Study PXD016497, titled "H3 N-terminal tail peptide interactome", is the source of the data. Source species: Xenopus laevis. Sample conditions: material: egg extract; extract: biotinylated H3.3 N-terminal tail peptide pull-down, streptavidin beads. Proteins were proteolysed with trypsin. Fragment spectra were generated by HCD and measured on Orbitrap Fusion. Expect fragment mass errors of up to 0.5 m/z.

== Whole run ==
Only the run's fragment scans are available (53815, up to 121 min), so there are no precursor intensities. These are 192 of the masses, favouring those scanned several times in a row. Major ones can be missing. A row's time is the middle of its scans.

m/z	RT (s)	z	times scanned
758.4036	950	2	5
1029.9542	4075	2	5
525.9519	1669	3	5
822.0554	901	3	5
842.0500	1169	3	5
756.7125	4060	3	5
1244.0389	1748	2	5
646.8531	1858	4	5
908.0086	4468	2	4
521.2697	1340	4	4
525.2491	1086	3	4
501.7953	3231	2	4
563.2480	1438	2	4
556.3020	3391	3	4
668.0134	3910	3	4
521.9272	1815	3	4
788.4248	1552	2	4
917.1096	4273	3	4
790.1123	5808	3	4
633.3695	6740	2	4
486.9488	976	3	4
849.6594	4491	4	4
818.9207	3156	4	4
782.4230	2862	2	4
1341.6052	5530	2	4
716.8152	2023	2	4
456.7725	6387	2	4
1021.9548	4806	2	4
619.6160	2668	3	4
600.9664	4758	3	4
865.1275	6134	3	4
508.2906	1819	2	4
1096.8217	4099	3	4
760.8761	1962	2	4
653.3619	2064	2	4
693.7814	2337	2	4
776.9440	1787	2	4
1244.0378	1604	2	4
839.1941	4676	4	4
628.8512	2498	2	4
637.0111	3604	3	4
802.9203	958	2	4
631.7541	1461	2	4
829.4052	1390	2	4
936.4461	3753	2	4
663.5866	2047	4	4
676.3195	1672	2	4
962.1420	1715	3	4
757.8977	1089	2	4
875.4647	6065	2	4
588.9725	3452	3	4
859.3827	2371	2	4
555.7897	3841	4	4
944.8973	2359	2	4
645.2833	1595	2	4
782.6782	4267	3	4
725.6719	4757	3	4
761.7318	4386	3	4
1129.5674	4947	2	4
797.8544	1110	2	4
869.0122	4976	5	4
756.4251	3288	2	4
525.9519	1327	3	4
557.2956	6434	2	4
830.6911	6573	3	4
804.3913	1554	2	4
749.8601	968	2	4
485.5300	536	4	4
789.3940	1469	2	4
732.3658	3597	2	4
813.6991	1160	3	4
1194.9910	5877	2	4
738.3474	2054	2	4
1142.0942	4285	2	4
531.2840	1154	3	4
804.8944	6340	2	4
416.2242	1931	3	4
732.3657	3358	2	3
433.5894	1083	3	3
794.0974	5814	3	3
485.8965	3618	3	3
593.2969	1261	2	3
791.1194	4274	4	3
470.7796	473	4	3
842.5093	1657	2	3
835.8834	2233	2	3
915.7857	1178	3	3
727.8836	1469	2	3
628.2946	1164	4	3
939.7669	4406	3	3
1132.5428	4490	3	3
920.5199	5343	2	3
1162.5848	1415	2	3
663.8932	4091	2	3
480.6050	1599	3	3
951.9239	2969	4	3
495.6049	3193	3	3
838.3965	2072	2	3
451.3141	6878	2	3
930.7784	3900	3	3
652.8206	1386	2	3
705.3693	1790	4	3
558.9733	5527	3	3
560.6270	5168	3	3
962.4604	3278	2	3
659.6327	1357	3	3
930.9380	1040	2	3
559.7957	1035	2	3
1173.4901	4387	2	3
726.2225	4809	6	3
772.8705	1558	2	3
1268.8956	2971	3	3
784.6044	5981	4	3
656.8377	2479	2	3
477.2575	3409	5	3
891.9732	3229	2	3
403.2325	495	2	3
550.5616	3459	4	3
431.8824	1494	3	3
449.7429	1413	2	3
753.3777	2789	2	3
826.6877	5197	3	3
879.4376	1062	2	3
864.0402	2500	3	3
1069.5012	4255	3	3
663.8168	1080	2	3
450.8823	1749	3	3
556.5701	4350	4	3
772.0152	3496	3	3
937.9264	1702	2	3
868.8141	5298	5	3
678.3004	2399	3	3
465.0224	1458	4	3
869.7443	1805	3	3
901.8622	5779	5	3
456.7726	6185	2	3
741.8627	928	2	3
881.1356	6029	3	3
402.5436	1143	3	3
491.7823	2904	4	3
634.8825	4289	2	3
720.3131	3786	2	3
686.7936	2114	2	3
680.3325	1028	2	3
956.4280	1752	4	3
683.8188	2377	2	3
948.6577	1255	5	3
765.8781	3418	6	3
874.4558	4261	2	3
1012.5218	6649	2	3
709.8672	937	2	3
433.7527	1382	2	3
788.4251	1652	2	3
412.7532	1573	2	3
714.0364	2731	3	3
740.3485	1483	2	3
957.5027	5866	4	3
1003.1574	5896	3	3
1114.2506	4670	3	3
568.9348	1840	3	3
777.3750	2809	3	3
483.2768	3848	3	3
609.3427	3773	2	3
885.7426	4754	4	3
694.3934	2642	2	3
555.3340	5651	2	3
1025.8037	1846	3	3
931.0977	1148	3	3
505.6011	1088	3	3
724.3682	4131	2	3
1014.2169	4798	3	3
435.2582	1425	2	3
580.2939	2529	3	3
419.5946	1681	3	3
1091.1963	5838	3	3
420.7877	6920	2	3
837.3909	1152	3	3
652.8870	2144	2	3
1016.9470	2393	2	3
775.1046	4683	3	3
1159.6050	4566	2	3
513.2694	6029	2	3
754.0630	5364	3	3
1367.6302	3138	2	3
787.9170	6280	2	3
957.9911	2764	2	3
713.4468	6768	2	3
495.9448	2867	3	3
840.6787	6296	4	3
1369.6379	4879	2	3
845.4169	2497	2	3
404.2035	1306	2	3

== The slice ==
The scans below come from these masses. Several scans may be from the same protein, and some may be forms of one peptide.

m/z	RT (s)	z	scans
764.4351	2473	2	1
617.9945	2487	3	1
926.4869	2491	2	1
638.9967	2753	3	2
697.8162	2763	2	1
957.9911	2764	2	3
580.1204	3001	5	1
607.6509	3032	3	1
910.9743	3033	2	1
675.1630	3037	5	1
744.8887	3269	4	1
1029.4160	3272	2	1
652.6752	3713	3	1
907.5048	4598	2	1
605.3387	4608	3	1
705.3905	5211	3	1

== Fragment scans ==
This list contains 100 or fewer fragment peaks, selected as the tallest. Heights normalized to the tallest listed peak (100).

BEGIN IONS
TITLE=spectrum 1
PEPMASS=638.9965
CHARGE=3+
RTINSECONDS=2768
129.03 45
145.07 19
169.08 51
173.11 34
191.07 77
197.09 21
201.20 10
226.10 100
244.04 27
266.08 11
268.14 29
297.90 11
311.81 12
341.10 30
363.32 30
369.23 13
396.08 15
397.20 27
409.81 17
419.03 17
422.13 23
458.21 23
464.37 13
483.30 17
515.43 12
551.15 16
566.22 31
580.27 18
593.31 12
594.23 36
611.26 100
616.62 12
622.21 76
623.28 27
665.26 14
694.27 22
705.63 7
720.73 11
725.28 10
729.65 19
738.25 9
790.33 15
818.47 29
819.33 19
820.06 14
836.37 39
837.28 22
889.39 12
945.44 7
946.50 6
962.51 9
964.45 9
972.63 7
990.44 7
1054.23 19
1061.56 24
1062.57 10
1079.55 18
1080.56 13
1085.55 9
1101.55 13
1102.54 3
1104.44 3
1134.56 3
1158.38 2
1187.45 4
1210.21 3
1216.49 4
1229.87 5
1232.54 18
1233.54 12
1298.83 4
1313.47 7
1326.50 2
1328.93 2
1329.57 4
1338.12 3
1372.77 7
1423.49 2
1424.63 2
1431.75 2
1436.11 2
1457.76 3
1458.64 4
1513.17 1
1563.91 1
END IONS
Annotated peaks: 191.07 is y2 | 458.21 is y5 | 1079.55 is y11 | 483.30 is b5 | 611.26 is b6 | 836.37 is b8 | 419.03 is b8++ | 1101.55 is b11 | 551.15 is b11++ | 1232.54 is b12 | 616.62 is b12++ | 1329.57 is b13 | 1457.76 is b14 | 729.65 is b14++ | 244.04 is y3-H2O | 593.31 is b6-H2O | 594.23 is b6-NH3 | 665.26 is b13++ or y7-H2O | 818.47 is b8-H2O or b16-H2O++ | 837.28 is b8 13C | 1080.56 is y11 13C | 1102.54 is b11 13C | 1233.54 is b12 13C | 1458.64 is b14 13C
First choice: AAKPDQPQPPAMPQPVATA (prob. 0.99)
Protein: Small ribosomal subunit protein uS3A (rps3-a, P02350)

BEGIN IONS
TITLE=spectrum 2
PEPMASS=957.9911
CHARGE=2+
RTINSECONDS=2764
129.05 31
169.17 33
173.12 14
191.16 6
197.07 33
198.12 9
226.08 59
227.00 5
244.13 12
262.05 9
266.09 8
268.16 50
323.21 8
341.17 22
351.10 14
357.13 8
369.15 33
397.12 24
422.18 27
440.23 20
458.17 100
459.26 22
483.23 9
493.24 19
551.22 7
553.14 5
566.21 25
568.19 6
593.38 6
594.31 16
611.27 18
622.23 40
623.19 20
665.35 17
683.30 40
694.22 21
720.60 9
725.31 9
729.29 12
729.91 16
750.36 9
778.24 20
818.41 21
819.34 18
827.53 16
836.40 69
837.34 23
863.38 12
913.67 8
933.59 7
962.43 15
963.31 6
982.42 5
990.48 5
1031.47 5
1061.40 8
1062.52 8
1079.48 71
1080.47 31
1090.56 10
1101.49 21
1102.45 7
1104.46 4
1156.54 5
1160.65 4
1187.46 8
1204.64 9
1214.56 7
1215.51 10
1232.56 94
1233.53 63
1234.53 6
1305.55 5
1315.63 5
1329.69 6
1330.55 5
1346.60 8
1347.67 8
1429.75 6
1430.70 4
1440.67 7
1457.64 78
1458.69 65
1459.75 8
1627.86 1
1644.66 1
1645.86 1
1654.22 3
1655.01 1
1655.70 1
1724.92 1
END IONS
Same neutral mass as scan 1, at another charge and at about the same time. The peaks in common include scan 1's b11++, b12, b13, b14, b14++, y2, y5 and y11.
Annotated peaks: 191.16 is y2 | 262.05 is y3 | 458.17 is y5 | 683.30 is y7 | 982.42 is y10 | 1079.48 is y11 | 1644.66 is y16 | 483.23 is b5 | 611.27 is b6 | 836.40 is b8 | 933.59 is b9 | 1101.49 is b11 | 551.22 is b11++ | 1232.56 is b12 | 1329.69 is b13 | 1457.64 is b14 | 729.29 is b14++ | 827.53 is b16++ | 1724.92 is b17 | 173.12 is y2-H2O | 244.13 is y3-H2O | 440.23 is y5-H2O | 568.19 is y6-H2O | 1061.40 is y11-H2O | 351.10 is b4-NH3 | 593.38 is b6-H2O | 594.31 is b6-NH3 | 818.41 is b8-H2O | 1214.56 is b12-H2O | 1215.51 is b12-NH3 | 1440.67 is b14-NH3 | 1429.75 is a14 | 665.35 is b13++ or y7-H2O | 913.67 is b18++ or y18-H2O++ | 459.26 is y5 13C | 837.34 is b8 13C | 1080.47 is y11 13C | 1102.45 is b11 13C | 1233.53 is b12 13C | 1330.55 is b13 13C | 1458.69 is b14 13C | 1645.86 is y16 13C
First choice: AAKPDQPQPPAMPQPVATA (prob. 0.99)
Protein: Small ribosomal subunit protein uS3A (rps3-a, P02350)

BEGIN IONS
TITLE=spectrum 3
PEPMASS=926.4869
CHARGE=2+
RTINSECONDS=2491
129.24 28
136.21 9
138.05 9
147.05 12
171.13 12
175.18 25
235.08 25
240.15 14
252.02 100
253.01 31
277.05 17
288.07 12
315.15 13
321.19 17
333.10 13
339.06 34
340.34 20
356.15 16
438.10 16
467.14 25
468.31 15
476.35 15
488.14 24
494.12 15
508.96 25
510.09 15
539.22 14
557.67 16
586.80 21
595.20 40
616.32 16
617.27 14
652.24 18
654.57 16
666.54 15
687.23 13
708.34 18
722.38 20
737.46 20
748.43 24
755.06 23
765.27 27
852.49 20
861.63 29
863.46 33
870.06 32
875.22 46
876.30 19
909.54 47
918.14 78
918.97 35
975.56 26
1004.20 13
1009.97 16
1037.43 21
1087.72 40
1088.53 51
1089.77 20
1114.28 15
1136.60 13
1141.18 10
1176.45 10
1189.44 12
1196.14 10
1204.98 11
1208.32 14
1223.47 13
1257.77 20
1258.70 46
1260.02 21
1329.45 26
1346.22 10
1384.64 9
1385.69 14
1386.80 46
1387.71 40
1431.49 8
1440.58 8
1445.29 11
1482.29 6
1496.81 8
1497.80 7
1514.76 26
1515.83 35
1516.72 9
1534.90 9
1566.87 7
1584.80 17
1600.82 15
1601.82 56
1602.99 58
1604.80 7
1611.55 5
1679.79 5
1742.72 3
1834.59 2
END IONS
Annotated peaks: 175.18 is y1 | 288.07 is y2 | 617.27 is y5 | 875.22 is y8 | 1087.72 is y10 | 1257.77 is y12 | 1385.69 is y14 | 1600.82 is y16 | 252.02 is b2 | 339.06 is b3 | 467.14 is b4 | 595.20 is b6 | 652.24 is b7 | 765.27 is b8 | 1496.81 is y15-NH3 | 235.08 is b2-NH3 | 488.14 is y4 or y9++ | 876.30 is y8 13C | 1497.80 is y15-NH3 13C
First choice: NHSQGAGIIVSNGESILR (prob. 0.99)
Protein: WBP2 N-terminal like S homeolog isoform X1 (wbp2nl.S, A0A8J0V317)

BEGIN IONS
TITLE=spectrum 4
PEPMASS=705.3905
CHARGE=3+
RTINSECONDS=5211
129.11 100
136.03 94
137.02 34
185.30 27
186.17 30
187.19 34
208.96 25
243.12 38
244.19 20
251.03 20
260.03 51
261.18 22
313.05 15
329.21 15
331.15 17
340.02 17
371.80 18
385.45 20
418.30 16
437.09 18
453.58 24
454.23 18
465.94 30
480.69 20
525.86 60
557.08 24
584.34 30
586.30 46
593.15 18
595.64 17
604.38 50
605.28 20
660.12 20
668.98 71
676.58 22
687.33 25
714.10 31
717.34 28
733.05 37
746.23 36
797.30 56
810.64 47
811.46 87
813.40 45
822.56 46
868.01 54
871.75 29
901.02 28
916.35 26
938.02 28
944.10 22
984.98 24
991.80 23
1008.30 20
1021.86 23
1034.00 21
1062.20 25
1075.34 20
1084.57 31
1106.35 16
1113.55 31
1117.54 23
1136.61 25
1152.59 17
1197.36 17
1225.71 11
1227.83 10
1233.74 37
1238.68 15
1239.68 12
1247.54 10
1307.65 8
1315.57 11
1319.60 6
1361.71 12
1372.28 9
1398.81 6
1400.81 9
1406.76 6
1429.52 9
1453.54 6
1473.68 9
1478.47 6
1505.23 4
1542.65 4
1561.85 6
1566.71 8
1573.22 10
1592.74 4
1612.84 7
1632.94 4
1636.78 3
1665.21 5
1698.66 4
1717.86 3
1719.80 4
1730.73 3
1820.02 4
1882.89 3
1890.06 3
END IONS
Annotated peaks: none made
First choice: no peptide assigned

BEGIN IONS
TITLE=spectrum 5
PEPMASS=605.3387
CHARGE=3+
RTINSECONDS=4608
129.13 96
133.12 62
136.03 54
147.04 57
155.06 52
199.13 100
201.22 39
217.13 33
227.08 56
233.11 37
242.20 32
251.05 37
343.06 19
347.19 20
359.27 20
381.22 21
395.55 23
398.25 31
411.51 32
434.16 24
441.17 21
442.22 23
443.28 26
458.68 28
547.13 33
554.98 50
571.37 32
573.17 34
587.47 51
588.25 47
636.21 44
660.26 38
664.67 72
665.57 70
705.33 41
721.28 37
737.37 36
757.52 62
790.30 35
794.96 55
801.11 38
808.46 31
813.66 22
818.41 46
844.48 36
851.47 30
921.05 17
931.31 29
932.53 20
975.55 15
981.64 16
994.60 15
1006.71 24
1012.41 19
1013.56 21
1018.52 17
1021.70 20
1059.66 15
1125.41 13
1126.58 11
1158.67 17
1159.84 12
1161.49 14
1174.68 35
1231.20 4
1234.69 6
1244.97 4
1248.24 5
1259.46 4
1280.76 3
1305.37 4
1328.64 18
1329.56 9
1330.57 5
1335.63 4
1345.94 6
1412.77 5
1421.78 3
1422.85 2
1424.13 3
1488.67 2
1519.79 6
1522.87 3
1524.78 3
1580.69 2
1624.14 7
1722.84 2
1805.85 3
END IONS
Annotated peaks: 147.04 is y1 | 705.33 is y7 | 818.41 is y8 | 931.31 is y9 | 1018.52 is y10 | 1259.46 is y12 | 442.22 is b9++ | 129.13 is y1-H2O | 359.27 is y4-NH3 | 1421.78 is b14-NH3 | 201.22 is a2 | 343.06 is a4 | 1422.85 is b14-NH3 13C
First choice: VEAAIALQSLISNQSAAK (prob. 0.90)
Protein: Importin-8-like (ipo8.L, A0A8J0UPV6)

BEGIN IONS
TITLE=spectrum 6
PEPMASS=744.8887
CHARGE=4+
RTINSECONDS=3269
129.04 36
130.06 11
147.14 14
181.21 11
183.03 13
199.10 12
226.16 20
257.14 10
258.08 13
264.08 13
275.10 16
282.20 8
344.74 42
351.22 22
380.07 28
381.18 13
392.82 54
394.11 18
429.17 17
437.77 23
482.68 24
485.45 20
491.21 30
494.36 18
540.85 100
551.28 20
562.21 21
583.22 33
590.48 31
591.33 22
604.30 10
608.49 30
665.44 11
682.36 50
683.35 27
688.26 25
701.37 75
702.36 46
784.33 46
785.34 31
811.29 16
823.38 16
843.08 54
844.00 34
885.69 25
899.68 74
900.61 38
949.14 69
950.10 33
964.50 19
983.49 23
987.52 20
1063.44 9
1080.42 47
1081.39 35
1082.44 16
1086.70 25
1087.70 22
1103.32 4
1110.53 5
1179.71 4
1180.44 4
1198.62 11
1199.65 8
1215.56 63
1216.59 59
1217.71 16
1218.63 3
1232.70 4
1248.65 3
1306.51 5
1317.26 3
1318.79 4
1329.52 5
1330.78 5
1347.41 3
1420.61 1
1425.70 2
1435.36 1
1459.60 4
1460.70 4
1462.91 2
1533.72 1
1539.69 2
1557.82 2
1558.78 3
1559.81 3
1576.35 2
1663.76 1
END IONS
Annotated peaks: 147.14 is y1 | 275.10 is y2 | 491.21 is y4 | 604.30 is y5 | 701.37 is y6 | 351.22 is y6++ | 983.49 is y8 | 1080.42 is y9 | 540.85 is y9++ | 1179.71 is y10 | 590.48 is y10++ | 226.16 is b2 | 551.28 is b5 | 688.26 is b6 | 344.74 is b6++ | 394.11 is b7++ | 437.77 is b8++ | 987.52 is b9 | 494.36 is b9++ | 1215.56 is b11 | 608.49 is b11++ | 843.08 is b15++ | 899.68 is b16++ | 949.14 is b17++ | 665.44 is b18+++ | 129.04 is y1-H2O | 257.14 is y2-H2O | 258.08 is y2-NH3 | 784.33 is y7-H3PO4 | 392.82 is y7-H3PO4++ | 1063.44 is y9-NH3 | 1663.76 is y15-H3PO4 | 1198.62 is b11-NH3 | 1086.70 is b10 or y19-H2O++ | 1081.39 is y9 13C | 1199.65 is b11-NH3 13C | 1216.59 is b11 13C
First choice: KPLPDHVSIVEPKDEIVPTT[Phospho]PISEQK (prob. 0.98)
Protein: Small ribosomal subunit protein uS3A (rps3-a, P02350) (or a close relative)

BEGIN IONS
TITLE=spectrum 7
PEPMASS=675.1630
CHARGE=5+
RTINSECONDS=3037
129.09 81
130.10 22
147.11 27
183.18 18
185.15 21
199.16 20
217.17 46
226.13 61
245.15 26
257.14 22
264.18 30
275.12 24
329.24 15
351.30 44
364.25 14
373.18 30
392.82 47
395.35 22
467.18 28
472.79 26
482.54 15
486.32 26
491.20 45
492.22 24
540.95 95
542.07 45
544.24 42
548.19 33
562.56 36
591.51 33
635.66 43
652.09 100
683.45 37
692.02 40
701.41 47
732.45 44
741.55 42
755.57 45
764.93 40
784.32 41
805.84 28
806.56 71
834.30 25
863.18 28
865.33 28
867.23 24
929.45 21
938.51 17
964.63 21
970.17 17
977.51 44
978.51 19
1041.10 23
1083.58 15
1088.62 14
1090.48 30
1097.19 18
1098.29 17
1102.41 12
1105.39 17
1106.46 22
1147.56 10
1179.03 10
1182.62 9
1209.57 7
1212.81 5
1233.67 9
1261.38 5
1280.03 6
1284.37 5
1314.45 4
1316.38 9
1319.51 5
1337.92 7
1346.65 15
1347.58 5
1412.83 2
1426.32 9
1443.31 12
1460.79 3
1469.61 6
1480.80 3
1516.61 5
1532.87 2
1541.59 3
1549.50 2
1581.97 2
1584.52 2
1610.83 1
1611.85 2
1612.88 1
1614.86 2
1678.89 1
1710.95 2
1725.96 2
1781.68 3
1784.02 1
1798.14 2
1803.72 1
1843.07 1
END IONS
Against scan 6, the neutral mass is about 395.25 Da heavier. The peaks in common include scan 6's y1, y2, y4, y6, y6++ and y9++. Shifted by that mass, divided by the ion's charge: that scan's b6 to 1083.58 (b10 here), b8++ to 635.66 (b12++ here), b9++ to 692.02 (b13++ here), b11 to 1610.83 (b15 here), b11++ to 805.84 (b15++ here).
Annotated peaks: 147.11 is y1 | 275.12 is y2 | 491.20 is y4 | 701.41 is y6 | 351.30 is y6++ | 540.95 is y9++ | 1319.51 is y23++ | 1083.58 is b10 | 1182.62 is b11 | 635.66 is b12++ | 692.02 is b13++ | 741.55 is b14++ | 1610.83 is b15 | 805.84 is b15++ | 1097.19 is b20++ | 764.93 is b21+++ | 1549.50 is b28++ | 129.09 is y1-H2O | 257.14 is y2-H2O | 865.33 is y7-NH3 | 392.82 is y7-H3PO4++ | 929.45 is b9-NH3 | 784.32 is y7-H3PO4 or y14-H3PO4++
First choice: IGPKKPLPDHVSIVEPKDEIVPTT[Phospho]PISEQK (prob. 0.95)
Protein: Small ribosomal subunit protein uS3A (rps3-a, P02350) (or a close relative)

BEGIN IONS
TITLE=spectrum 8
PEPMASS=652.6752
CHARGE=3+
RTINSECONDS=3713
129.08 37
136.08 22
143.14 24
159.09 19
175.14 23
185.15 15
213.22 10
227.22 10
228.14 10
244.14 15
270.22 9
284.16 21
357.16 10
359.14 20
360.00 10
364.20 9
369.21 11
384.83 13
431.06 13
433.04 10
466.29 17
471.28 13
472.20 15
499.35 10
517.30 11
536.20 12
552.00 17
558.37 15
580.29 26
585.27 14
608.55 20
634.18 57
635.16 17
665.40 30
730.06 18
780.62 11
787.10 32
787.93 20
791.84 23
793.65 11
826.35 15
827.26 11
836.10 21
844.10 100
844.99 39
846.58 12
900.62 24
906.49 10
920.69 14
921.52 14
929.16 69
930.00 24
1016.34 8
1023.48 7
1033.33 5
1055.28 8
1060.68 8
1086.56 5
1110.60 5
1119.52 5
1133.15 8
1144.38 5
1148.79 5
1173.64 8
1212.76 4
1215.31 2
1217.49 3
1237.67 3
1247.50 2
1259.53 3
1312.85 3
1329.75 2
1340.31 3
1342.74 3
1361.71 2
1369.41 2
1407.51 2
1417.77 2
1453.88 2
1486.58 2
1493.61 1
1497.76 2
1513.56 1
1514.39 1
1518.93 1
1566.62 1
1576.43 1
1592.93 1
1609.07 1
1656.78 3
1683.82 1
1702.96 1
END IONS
Annotated peaks: 175.14 is y1 | 552.00 is y8++ | 608.55 is y9++ | 1329.75 is y10 | 665.40 is y10++ | 730.06 is y11++ | 787.10 is y12++ | 844.10 is y13++ | 900.62 is y14++ | 929.16 is y15++ | 270.22 is b3 | 129.08 is a2 | 136.08 is imm(Y)
First choice: VGINNENLFQYAYRVR (prob. 0.99)
Protein: Galectin (lgals3.L, Q7ZSY1)

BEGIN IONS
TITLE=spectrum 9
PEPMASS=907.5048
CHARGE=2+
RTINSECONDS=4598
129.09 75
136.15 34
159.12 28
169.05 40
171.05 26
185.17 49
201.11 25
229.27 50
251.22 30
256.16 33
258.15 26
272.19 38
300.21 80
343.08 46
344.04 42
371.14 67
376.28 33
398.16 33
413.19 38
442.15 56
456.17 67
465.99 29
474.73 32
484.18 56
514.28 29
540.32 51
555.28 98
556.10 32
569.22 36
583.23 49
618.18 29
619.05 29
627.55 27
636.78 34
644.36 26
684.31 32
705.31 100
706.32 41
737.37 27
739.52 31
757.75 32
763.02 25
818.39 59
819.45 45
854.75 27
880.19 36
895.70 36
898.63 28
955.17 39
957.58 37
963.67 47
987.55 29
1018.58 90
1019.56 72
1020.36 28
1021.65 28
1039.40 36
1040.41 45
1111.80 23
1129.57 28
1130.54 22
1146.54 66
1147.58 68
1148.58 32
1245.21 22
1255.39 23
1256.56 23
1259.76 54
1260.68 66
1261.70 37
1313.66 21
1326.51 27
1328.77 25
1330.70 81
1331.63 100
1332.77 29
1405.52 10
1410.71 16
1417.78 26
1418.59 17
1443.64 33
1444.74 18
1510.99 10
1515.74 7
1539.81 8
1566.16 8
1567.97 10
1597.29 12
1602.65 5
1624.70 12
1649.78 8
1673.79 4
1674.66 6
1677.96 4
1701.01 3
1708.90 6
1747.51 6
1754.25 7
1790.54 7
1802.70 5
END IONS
Same neutral mass as scan 5, in a different charge state and at about the same time. The peaks in common include scan 5's y7, y8, y10 and y12.
Annotated peaks: 376.28 is y4 | 618.18 is y6 | 705.31 is y7 | 818.39 is y8 | 1018.58 is y10 | 1146.54 is y11 | 1259.76 is y12 | 1330.70 is y13 | 1443.64 is y14 | 300.21 is b3 | 371.14 is b4 | 484.18 is b5 | 555.28 is b6 | 129.09 is y1-H2O | 1129.57 is y11-NH3 | 1313.66 is y13-NH3 | 1649.78 is b17-H2O | 272.19 is a3 | 1410.71 is a14 | 201.11 is a2 or y2-NH3 | 898.63 is prec-H2O++ | 556.10 is b6 13C | 706.32 is y7 13C | 1019.56 is y10 13C | 1130.54 is y11-NH3 13C | 1444.74 is y14 13C
First choice: VEAAIALQSLISNQSAAK (prob. 0.99)
Protein: Importin-8-like (ipo8.L, A0A8J0UPV6)

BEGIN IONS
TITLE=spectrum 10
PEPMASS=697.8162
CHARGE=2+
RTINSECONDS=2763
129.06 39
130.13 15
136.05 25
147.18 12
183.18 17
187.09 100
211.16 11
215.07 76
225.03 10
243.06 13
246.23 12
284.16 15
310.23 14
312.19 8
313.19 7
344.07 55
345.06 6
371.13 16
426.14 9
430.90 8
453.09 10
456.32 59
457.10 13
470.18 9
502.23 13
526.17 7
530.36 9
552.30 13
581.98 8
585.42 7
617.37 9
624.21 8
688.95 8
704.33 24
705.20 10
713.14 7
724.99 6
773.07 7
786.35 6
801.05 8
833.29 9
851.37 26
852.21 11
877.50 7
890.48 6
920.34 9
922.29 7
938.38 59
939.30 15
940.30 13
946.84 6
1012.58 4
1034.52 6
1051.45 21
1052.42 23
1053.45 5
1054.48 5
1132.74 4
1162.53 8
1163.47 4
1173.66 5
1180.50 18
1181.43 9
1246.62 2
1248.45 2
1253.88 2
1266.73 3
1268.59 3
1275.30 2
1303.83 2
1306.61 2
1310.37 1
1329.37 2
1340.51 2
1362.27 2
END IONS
Annotated peaks: 147.18 is y1 | 284.16 is y2 | 371.13 is y3 | 502.23 is y4 | 617.37 is y5 | 704.33 is y6 | 851.37 is y7 | 426.14 is y7++ | 938.38 is y8 | 470.18 is y8++ | 1051.45 is y9 | 1180.50 is y10 | 215.07 is b2 | 344.07 is b3 | 1248.45 is b11 | 129.06 is y1-H2O | 833.29 is y7-H2O | 920.34 is y8-H2O | 1034.52 is y9-NH3 | 1162.53 is y10-H2O | 581.98 is y10-H2O++ | 187.09 is a2 | 688.95 is prec-H2O++ | 705.20 is y6 13C | 852.21 is y7 13C | 939.30 is y8 13C | 1181.43 is y10 13C
First choice: DVELSFSDMSHK (prob. 0.99)
Protein: WBP2 N-terminal like S homeolog isoform X1 (wbp2nl.S, A0A8J0V317)

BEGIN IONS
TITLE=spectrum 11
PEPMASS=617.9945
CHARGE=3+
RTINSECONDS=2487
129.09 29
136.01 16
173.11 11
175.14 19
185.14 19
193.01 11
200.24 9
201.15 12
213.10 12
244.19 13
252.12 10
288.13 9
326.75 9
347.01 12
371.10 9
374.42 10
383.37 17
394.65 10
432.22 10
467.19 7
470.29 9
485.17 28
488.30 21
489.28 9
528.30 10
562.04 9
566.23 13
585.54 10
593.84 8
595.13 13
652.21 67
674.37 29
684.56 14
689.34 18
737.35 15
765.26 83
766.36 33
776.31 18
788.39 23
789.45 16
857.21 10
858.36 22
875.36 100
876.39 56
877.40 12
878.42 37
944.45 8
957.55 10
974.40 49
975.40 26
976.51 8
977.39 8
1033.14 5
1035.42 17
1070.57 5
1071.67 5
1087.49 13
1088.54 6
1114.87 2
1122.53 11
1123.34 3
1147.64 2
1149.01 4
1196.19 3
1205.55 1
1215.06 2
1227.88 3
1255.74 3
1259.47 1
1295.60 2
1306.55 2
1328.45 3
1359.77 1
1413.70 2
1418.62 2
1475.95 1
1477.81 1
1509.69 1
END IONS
The same neutral mass as scan 3, at another charge and at about the same time. Recurring here: scan 3's b4, b6, b7, b8, y1, y2, y8 and y10.
Annotated peaks: 175.14 is y1 | 288.13 is y2 | 201.15 is y3++ | 488.30 is y4 | 674.37 is y6 | 788.39 is y7 | 394.65 is y7++ | 875.36 is y8 | 974.40 is y9 | 1087.49 is y10 | 252.12 is b2 | 467.19 is b4 | 595.13 is b6 | 652.21 is b7 | 326.75 is b7++ | 765.26 is b8 | 383.37 is b8++ | 878.42 is b9 | 470.29 is y4-H2O | 858.36 is y8-NH3 | 1070.57 is y10-NH3 | 684.56 is y14-H2O++ | 737.35 is a8 | 766.36 is b8 13C | 876.39 is y8 13C | 975.40 is y9 13C | 1088.54 is y10 13C
First choice: NHSQGAGIIVSNGESILR (prob. 0.99)
Protein: WBP2 N-terminal like S homeolog isoform X1 (wbp2nl.S, A0A8J0V317)

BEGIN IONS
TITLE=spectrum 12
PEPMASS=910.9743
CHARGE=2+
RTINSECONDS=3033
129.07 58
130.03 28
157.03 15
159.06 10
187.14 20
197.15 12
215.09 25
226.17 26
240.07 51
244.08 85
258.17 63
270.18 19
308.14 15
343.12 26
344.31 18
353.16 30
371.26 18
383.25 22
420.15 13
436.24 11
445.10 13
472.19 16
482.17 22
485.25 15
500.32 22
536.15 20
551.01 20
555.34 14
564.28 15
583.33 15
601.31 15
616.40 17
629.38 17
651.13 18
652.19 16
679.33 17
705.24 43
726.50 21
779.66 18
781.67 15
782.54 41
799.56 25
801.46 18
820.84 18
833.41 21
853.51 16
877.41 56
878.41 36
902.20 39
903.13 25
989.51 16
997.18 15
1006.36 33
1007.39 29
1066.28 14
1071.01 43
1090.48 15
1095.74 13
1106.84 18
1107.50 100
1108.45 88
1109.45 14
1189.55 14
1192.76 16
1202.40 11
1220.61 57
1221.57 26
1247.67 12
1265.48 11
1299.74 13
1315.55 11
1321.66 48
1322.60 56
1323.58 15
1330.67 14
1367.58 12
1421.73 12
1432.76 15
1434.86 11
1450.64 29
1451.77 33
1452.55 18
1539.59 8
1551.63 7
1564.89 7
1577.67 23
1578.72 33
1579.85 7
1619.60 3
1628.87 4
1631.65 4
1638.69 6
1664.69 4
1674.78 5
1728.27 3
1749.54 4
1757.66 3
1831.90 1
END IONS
Annotated peaks: 244.08 is y2 | 705.24 is y6 | 877.41 is y8 | 1006.36 is y9 | 1107.50 is y10 | 1220.61 is y11 | 1321.66 is y12 | 1450.64 is y13 | 782.54 is y14++ | 1664.69 is y15 | 157.03 is b2 | 258.17 is b3 | 371.26 is b4 | 500.32 is b5 | 601.31 is b6 | 1577.67 is b15 | 1674.78 is b16 | 226.17 is y2-H2O | 1090.48 is y10-NH3 | 240.07 is b3-H2O | 353.16 is b4-H2O | 482.17 is b5-H2O | 583.33 is b6-H2O | 129.07 is a2 | 343.12 is a4 | 472.19 is a5 | 902.20 is prec-H2O++ | 878.41 is y8 13C | 1108.45 is y10 13C | 1221.57 is y11 13C
First choice: GVTLETITEGDGRTFPK (prob. 0.99)
Protein: peptidylprolyl isomerase (fkbp1a.S, Q6AZF2)

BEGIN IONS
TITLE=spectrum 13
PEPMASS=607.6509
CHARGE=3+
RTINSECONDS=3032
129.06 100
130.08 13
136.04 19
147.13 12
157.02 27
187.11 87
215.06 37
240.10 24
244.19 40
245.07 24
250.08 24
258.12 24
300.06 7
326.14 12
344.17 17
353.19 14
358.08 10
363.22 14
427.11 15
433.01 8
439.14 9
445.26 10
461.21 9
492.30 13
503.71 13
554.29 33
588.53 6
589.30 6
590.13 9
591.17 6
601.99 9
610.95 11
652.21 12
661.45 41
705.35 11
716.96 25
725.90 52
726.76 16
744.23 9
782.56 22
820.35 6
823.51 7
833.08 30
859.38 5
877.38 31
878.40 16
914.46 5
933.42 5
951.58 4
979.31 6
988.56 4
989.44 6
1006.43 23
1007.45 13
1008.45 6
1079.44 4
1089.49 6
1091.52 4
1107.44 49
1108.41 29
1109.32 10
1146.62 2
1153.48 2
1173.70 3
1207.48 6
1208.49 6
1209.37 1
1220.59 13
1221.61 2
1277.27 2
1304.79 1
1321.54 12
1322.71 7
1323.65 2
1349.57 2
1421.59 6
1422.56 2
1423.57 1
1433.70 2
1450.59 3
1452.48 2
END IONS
The same neutral mass as scan 12, in a different charge state and at about the same time. Shared peaks include scan 12's y6, y8, y9, y10, y11, y12, y13 and y14++.
Annotated peaks: 147.13 is y1 | 244.19 is y2 | 492.30 is y4 | 705.35 is y6 | 820.35 is y7 | 877.38 is y8 | 439.14 is y8++ | 1006.43 is y9 | 503.71 is y9++ | 1107.44 is y10 | 554.29 is y10++ | 1220.59 is y11 | 610.95 is y11++ | 1321.54 is y12 | 661.45 is y12++ | 1450.59 is y13 | 725.90 is y13++ | 782.56 is y14++ | 833.08 is y15++ | 157.02 is b2 | 258.12 is b3 | 1173.70 is b12 | 859.38 is y8-H2O | 989.44 is y9-NH3 | 1089.49 is y10-H2O | 716.96 is y13-H2O++ | 240.10 is b3-H2O | 129.06 is a2 or y1-H2O | 353.19 is b4-H2O or y6++ | 878.40 is y8 13C | 1007.45 is y9 13C | 1108.41 is y10 13C | 1221.61 is y11 13C | 1322.71 is y12 13C
First choice: GVTLETITEGDGRTFPK (prob. 0.99)
Protein: peptidylprolyl isomerase (fkbp1a.S, Q6AZF2)

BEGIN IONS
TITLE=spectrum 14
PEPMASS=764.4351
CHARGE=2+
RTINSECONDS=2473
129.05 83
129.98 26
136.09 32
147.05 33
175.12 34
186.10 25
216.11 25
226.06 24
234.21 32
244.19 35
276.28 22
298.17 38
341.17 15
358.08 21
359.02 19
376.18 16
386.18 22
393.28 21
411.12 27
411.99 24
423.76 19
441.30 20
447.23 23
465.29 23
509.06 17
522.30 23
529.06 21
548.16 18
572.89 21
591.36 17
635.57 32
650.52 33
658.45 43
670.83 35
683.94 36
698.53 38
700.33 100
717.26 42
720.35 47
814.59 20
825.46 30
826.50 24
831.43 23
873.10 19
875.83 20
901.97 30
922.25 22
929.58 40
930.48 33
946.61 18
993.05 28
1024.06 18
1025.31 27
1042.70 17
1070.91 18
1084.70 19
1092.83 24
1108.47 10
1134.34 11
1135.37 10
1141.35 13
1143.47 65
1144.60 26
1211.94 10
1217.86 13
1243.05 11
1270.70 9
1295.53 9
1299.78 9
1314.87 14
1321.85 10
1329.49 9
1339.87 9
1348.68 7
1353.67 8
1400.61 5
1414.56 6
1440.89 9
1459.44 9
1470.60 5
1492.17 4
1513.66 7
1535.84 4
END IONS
Annotated peaks: 147.05 is y1 | 276.28 is y2 | 717.26 is y6 | 929.58 is y8 | 465.29 is y8++ | 1042.70 is y9 | 1143.47 is y10 | 1339.87 is y12 | 670.83 is y12++ | 1440.89 is y13 | 698.53 is b7 | 129.05 is y1-H2O | 386.18 is y3-H2O | 700.33 is y6-NH3 | 1144.60 is y10 13C
First choice: STPVTIVLPDTKEK (prob. 0.99)
Protein: 116 kDa U5 small nuclear ribonucleoprotein component (eftud2.L, A0A1L8ESA5)

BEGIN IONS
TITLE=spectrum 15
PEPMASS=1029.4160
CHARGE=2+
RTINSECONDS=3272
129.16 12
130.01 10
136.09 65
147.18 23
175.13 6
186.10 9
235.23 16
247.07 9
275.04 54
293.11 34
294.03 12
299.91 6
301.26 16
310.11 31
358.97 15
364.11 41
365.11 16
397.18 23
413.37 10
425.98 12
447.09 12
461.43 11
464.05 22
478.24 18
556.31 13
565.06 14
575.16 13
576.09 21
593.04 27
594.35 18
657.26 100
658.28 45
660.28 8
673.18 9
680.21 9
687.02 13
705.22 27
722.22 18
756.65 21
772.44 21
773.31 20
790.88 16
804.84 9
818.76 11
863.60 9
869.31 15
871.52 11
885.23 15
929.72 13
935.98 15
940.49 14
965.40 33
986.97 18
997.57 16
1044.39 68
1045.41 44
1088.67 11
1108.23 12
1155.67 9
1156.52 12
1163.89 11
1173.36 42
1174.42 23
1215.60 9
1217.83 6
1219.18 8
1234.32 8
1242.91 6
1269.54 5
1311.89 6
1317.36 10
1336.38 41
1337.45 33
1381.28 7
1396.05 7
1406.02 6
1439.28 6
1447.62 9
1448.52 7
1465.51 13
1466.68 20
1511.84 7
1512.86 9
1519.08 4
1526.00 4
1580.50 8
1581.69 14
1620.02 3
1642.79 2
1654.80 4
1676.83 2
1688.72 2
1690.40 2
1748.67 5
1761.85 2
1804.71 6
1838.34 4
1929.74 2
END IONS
Annotated peaks: 147.18 is y1 | 310.11 is y2 | 397.18 is y3 | 657.26 is y5 | 772.44 is y6 | 1044.39 is y9 | 1173.36 is y10 | 1336.38 is y11 | 1465.51 is y12 | 1580.50 is y13 | 790.88 is y13++ | 293.11 is b2 | 364.11 is b3 | 478.24 is b4 | 593.04 is b5 | 722.22 is b6 | 885.23 is b7 | 129.16 is y1-H2O | 1156.52 is y10-NH3 | 1447.62 is y12-H2O | 275.04 is b2-H2O | 575.16 is b5-H2O | 576.09 is b5-NH3 | 705.22 is b6-NH3 | 1269.54 is b11-NH3 | 565.06 is a5 | 136.09 is imm(Y) | 658.28 is y5 13C | 1045.41 is y9 13C | 1174.42 is y10 13C | 1337.45 is y11 13C
First choice: [Acetyl]-SYANDEYEGSQDPYSYK (prob. 0.99)
Protein: Eukaryotic translation initiation factor 3 subunit L (EIF3L, A0A974D2F1)

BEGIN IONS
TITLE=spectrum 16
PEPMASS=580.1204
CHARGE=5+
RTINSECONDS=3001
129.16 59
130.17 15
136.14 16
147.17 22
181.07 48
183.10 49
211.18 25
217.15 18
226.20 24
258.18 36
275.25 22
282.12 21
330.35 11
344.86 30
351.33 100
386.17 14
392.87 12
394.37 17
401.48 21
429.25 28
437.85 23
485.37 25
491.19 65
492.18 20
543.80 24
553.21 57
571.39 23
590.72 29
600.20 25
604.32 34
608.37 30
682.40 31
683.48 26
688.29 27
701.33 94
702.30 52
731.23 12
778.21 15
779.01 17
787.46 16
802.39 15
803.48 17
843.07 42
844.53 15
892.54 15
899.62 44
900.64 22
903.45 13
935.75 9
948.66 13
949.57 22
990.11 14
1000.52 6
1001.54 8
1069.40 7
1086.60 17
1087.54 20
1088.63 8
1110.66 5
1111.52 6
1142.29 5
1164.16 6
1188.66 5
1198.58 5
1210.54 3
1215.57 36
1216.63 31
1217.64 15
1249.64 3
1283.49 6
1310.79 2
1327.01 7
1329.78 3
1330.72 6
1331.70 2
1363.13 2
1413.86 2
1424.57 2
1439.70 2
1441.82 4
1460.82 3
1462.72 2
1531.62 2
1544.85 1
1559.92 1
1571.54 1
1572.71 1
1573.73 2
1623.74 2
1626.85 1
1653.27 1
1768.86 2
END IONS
Against scan 6, the neutral mass is about 79.96 Da lighter. The peaks in common include that scan's b15++, b16++, y1, y2, y4, y5, y6 and y6++. Moved by the same mass: scan 6's y8 to 903.45, y9 to 1000.52.
Annotated peaks: 147.17 is y1 | 275.25 is y2 | 491.19 is y4 | 604.32 is y5 | 701.33 is y6 | 351.33 is y6++ | 802.39 is y7 | 903.45 is y8 | 1000.52 is y9 | 226.20 is b2 | 688.29 is b6 | 344.86 is b6++ | 787.46 is b7 | 394.37 is b7++ | 437.85 is b8++ | 1086.60 is b10 | 543.80 is b10++ | 1215.57 is b11 | 608.37 is b11++ | 778.21 is b14++ | 843.07 is b15++ | 899.62 is b16++ | 600.20 is b16+++ | 386.17 is y3-H2O | 1198.58 is b11-NH3 | 492.18 is y4 13C | 702.30 is y6 13C | 1216.63 is b11 13C
First choice: KPLPDHVSIVEPKDEIVPTTPISEQK (prob. 0.99)
Protein: Small ribosomal subunit protein uS3A (rps3-a, P02350) (or a close relative)

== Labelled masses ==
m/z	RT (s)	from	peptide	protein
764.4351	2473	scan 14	STPVTIVLPDTKEK	eftud2.L
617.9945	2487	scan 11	NHSQGAGIIVSNGESILR	wbp2nl.S
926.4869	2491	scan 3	NHSQGAGIIVSNGESILR	wbp2nl.S
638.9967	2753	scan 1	AAKPDQPQPPAMPQPVATA	rps3-a
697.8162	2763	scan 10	DVELSFSDMSHK	wbp2nl.S
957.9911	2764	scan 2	AAKPDQPQPPAMPQPVATA	rps3-a
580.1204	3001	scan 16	KPLPDHVSIVEPKDEIVPTTPISEQK	rps3-a (or a close relative)
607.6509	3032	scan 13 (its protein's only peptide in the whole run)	GVTLETITEGDGRTFPK	fkbp1a.S (rests on one peptide)
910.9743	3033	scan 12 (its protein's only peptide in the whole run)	GVTLETITEGDGRTFPK	fkbp1a.S (rests on one peptide)
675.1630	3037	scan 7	IGPKKPLPDHVSIVEPKDEIVPTT[Phospho]PISEQK	rps3-a (or a close relative)
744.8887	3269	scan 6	KPLPDHVSIVEPKDEIVPTT[Phospho]PISEQK	rps3-a (or a close relative)
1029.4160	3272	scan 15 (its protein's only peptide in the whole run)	[Acetyl]-SYANDEYEGSQDPYSYK	EIF3L (rests on one peptide)
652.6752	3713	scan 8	VGINNENLFQYAYRVR	lgals3.L
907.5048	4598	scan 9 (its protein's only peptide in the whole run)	VEAAIALQSLISNQSAAK	ipo8.L (rests on one peptide)
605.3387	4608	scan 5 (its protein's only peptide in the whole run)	VEAAIALQSLISNQSAAK	ipo8.L (rests on one peptide)
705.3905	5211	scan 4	unassigned	-

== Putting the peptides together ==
- Scans 1, 2, 6, 7 and 16: 3 peptides of Small ribosomal subunit protein uS3A (rps3-a, P02350). These scans cover residues 198-246 of its 246 residues. 2 of the peptides could also come from a close relative.
- Scans 3, 10 and 11: 2 peptides of WBP2 N-terminal like S homeolog isoform X1 (wbp2nl.S, A0A8J0V317). These scans cover residues 6-23 and 27-38 of its 292 residues.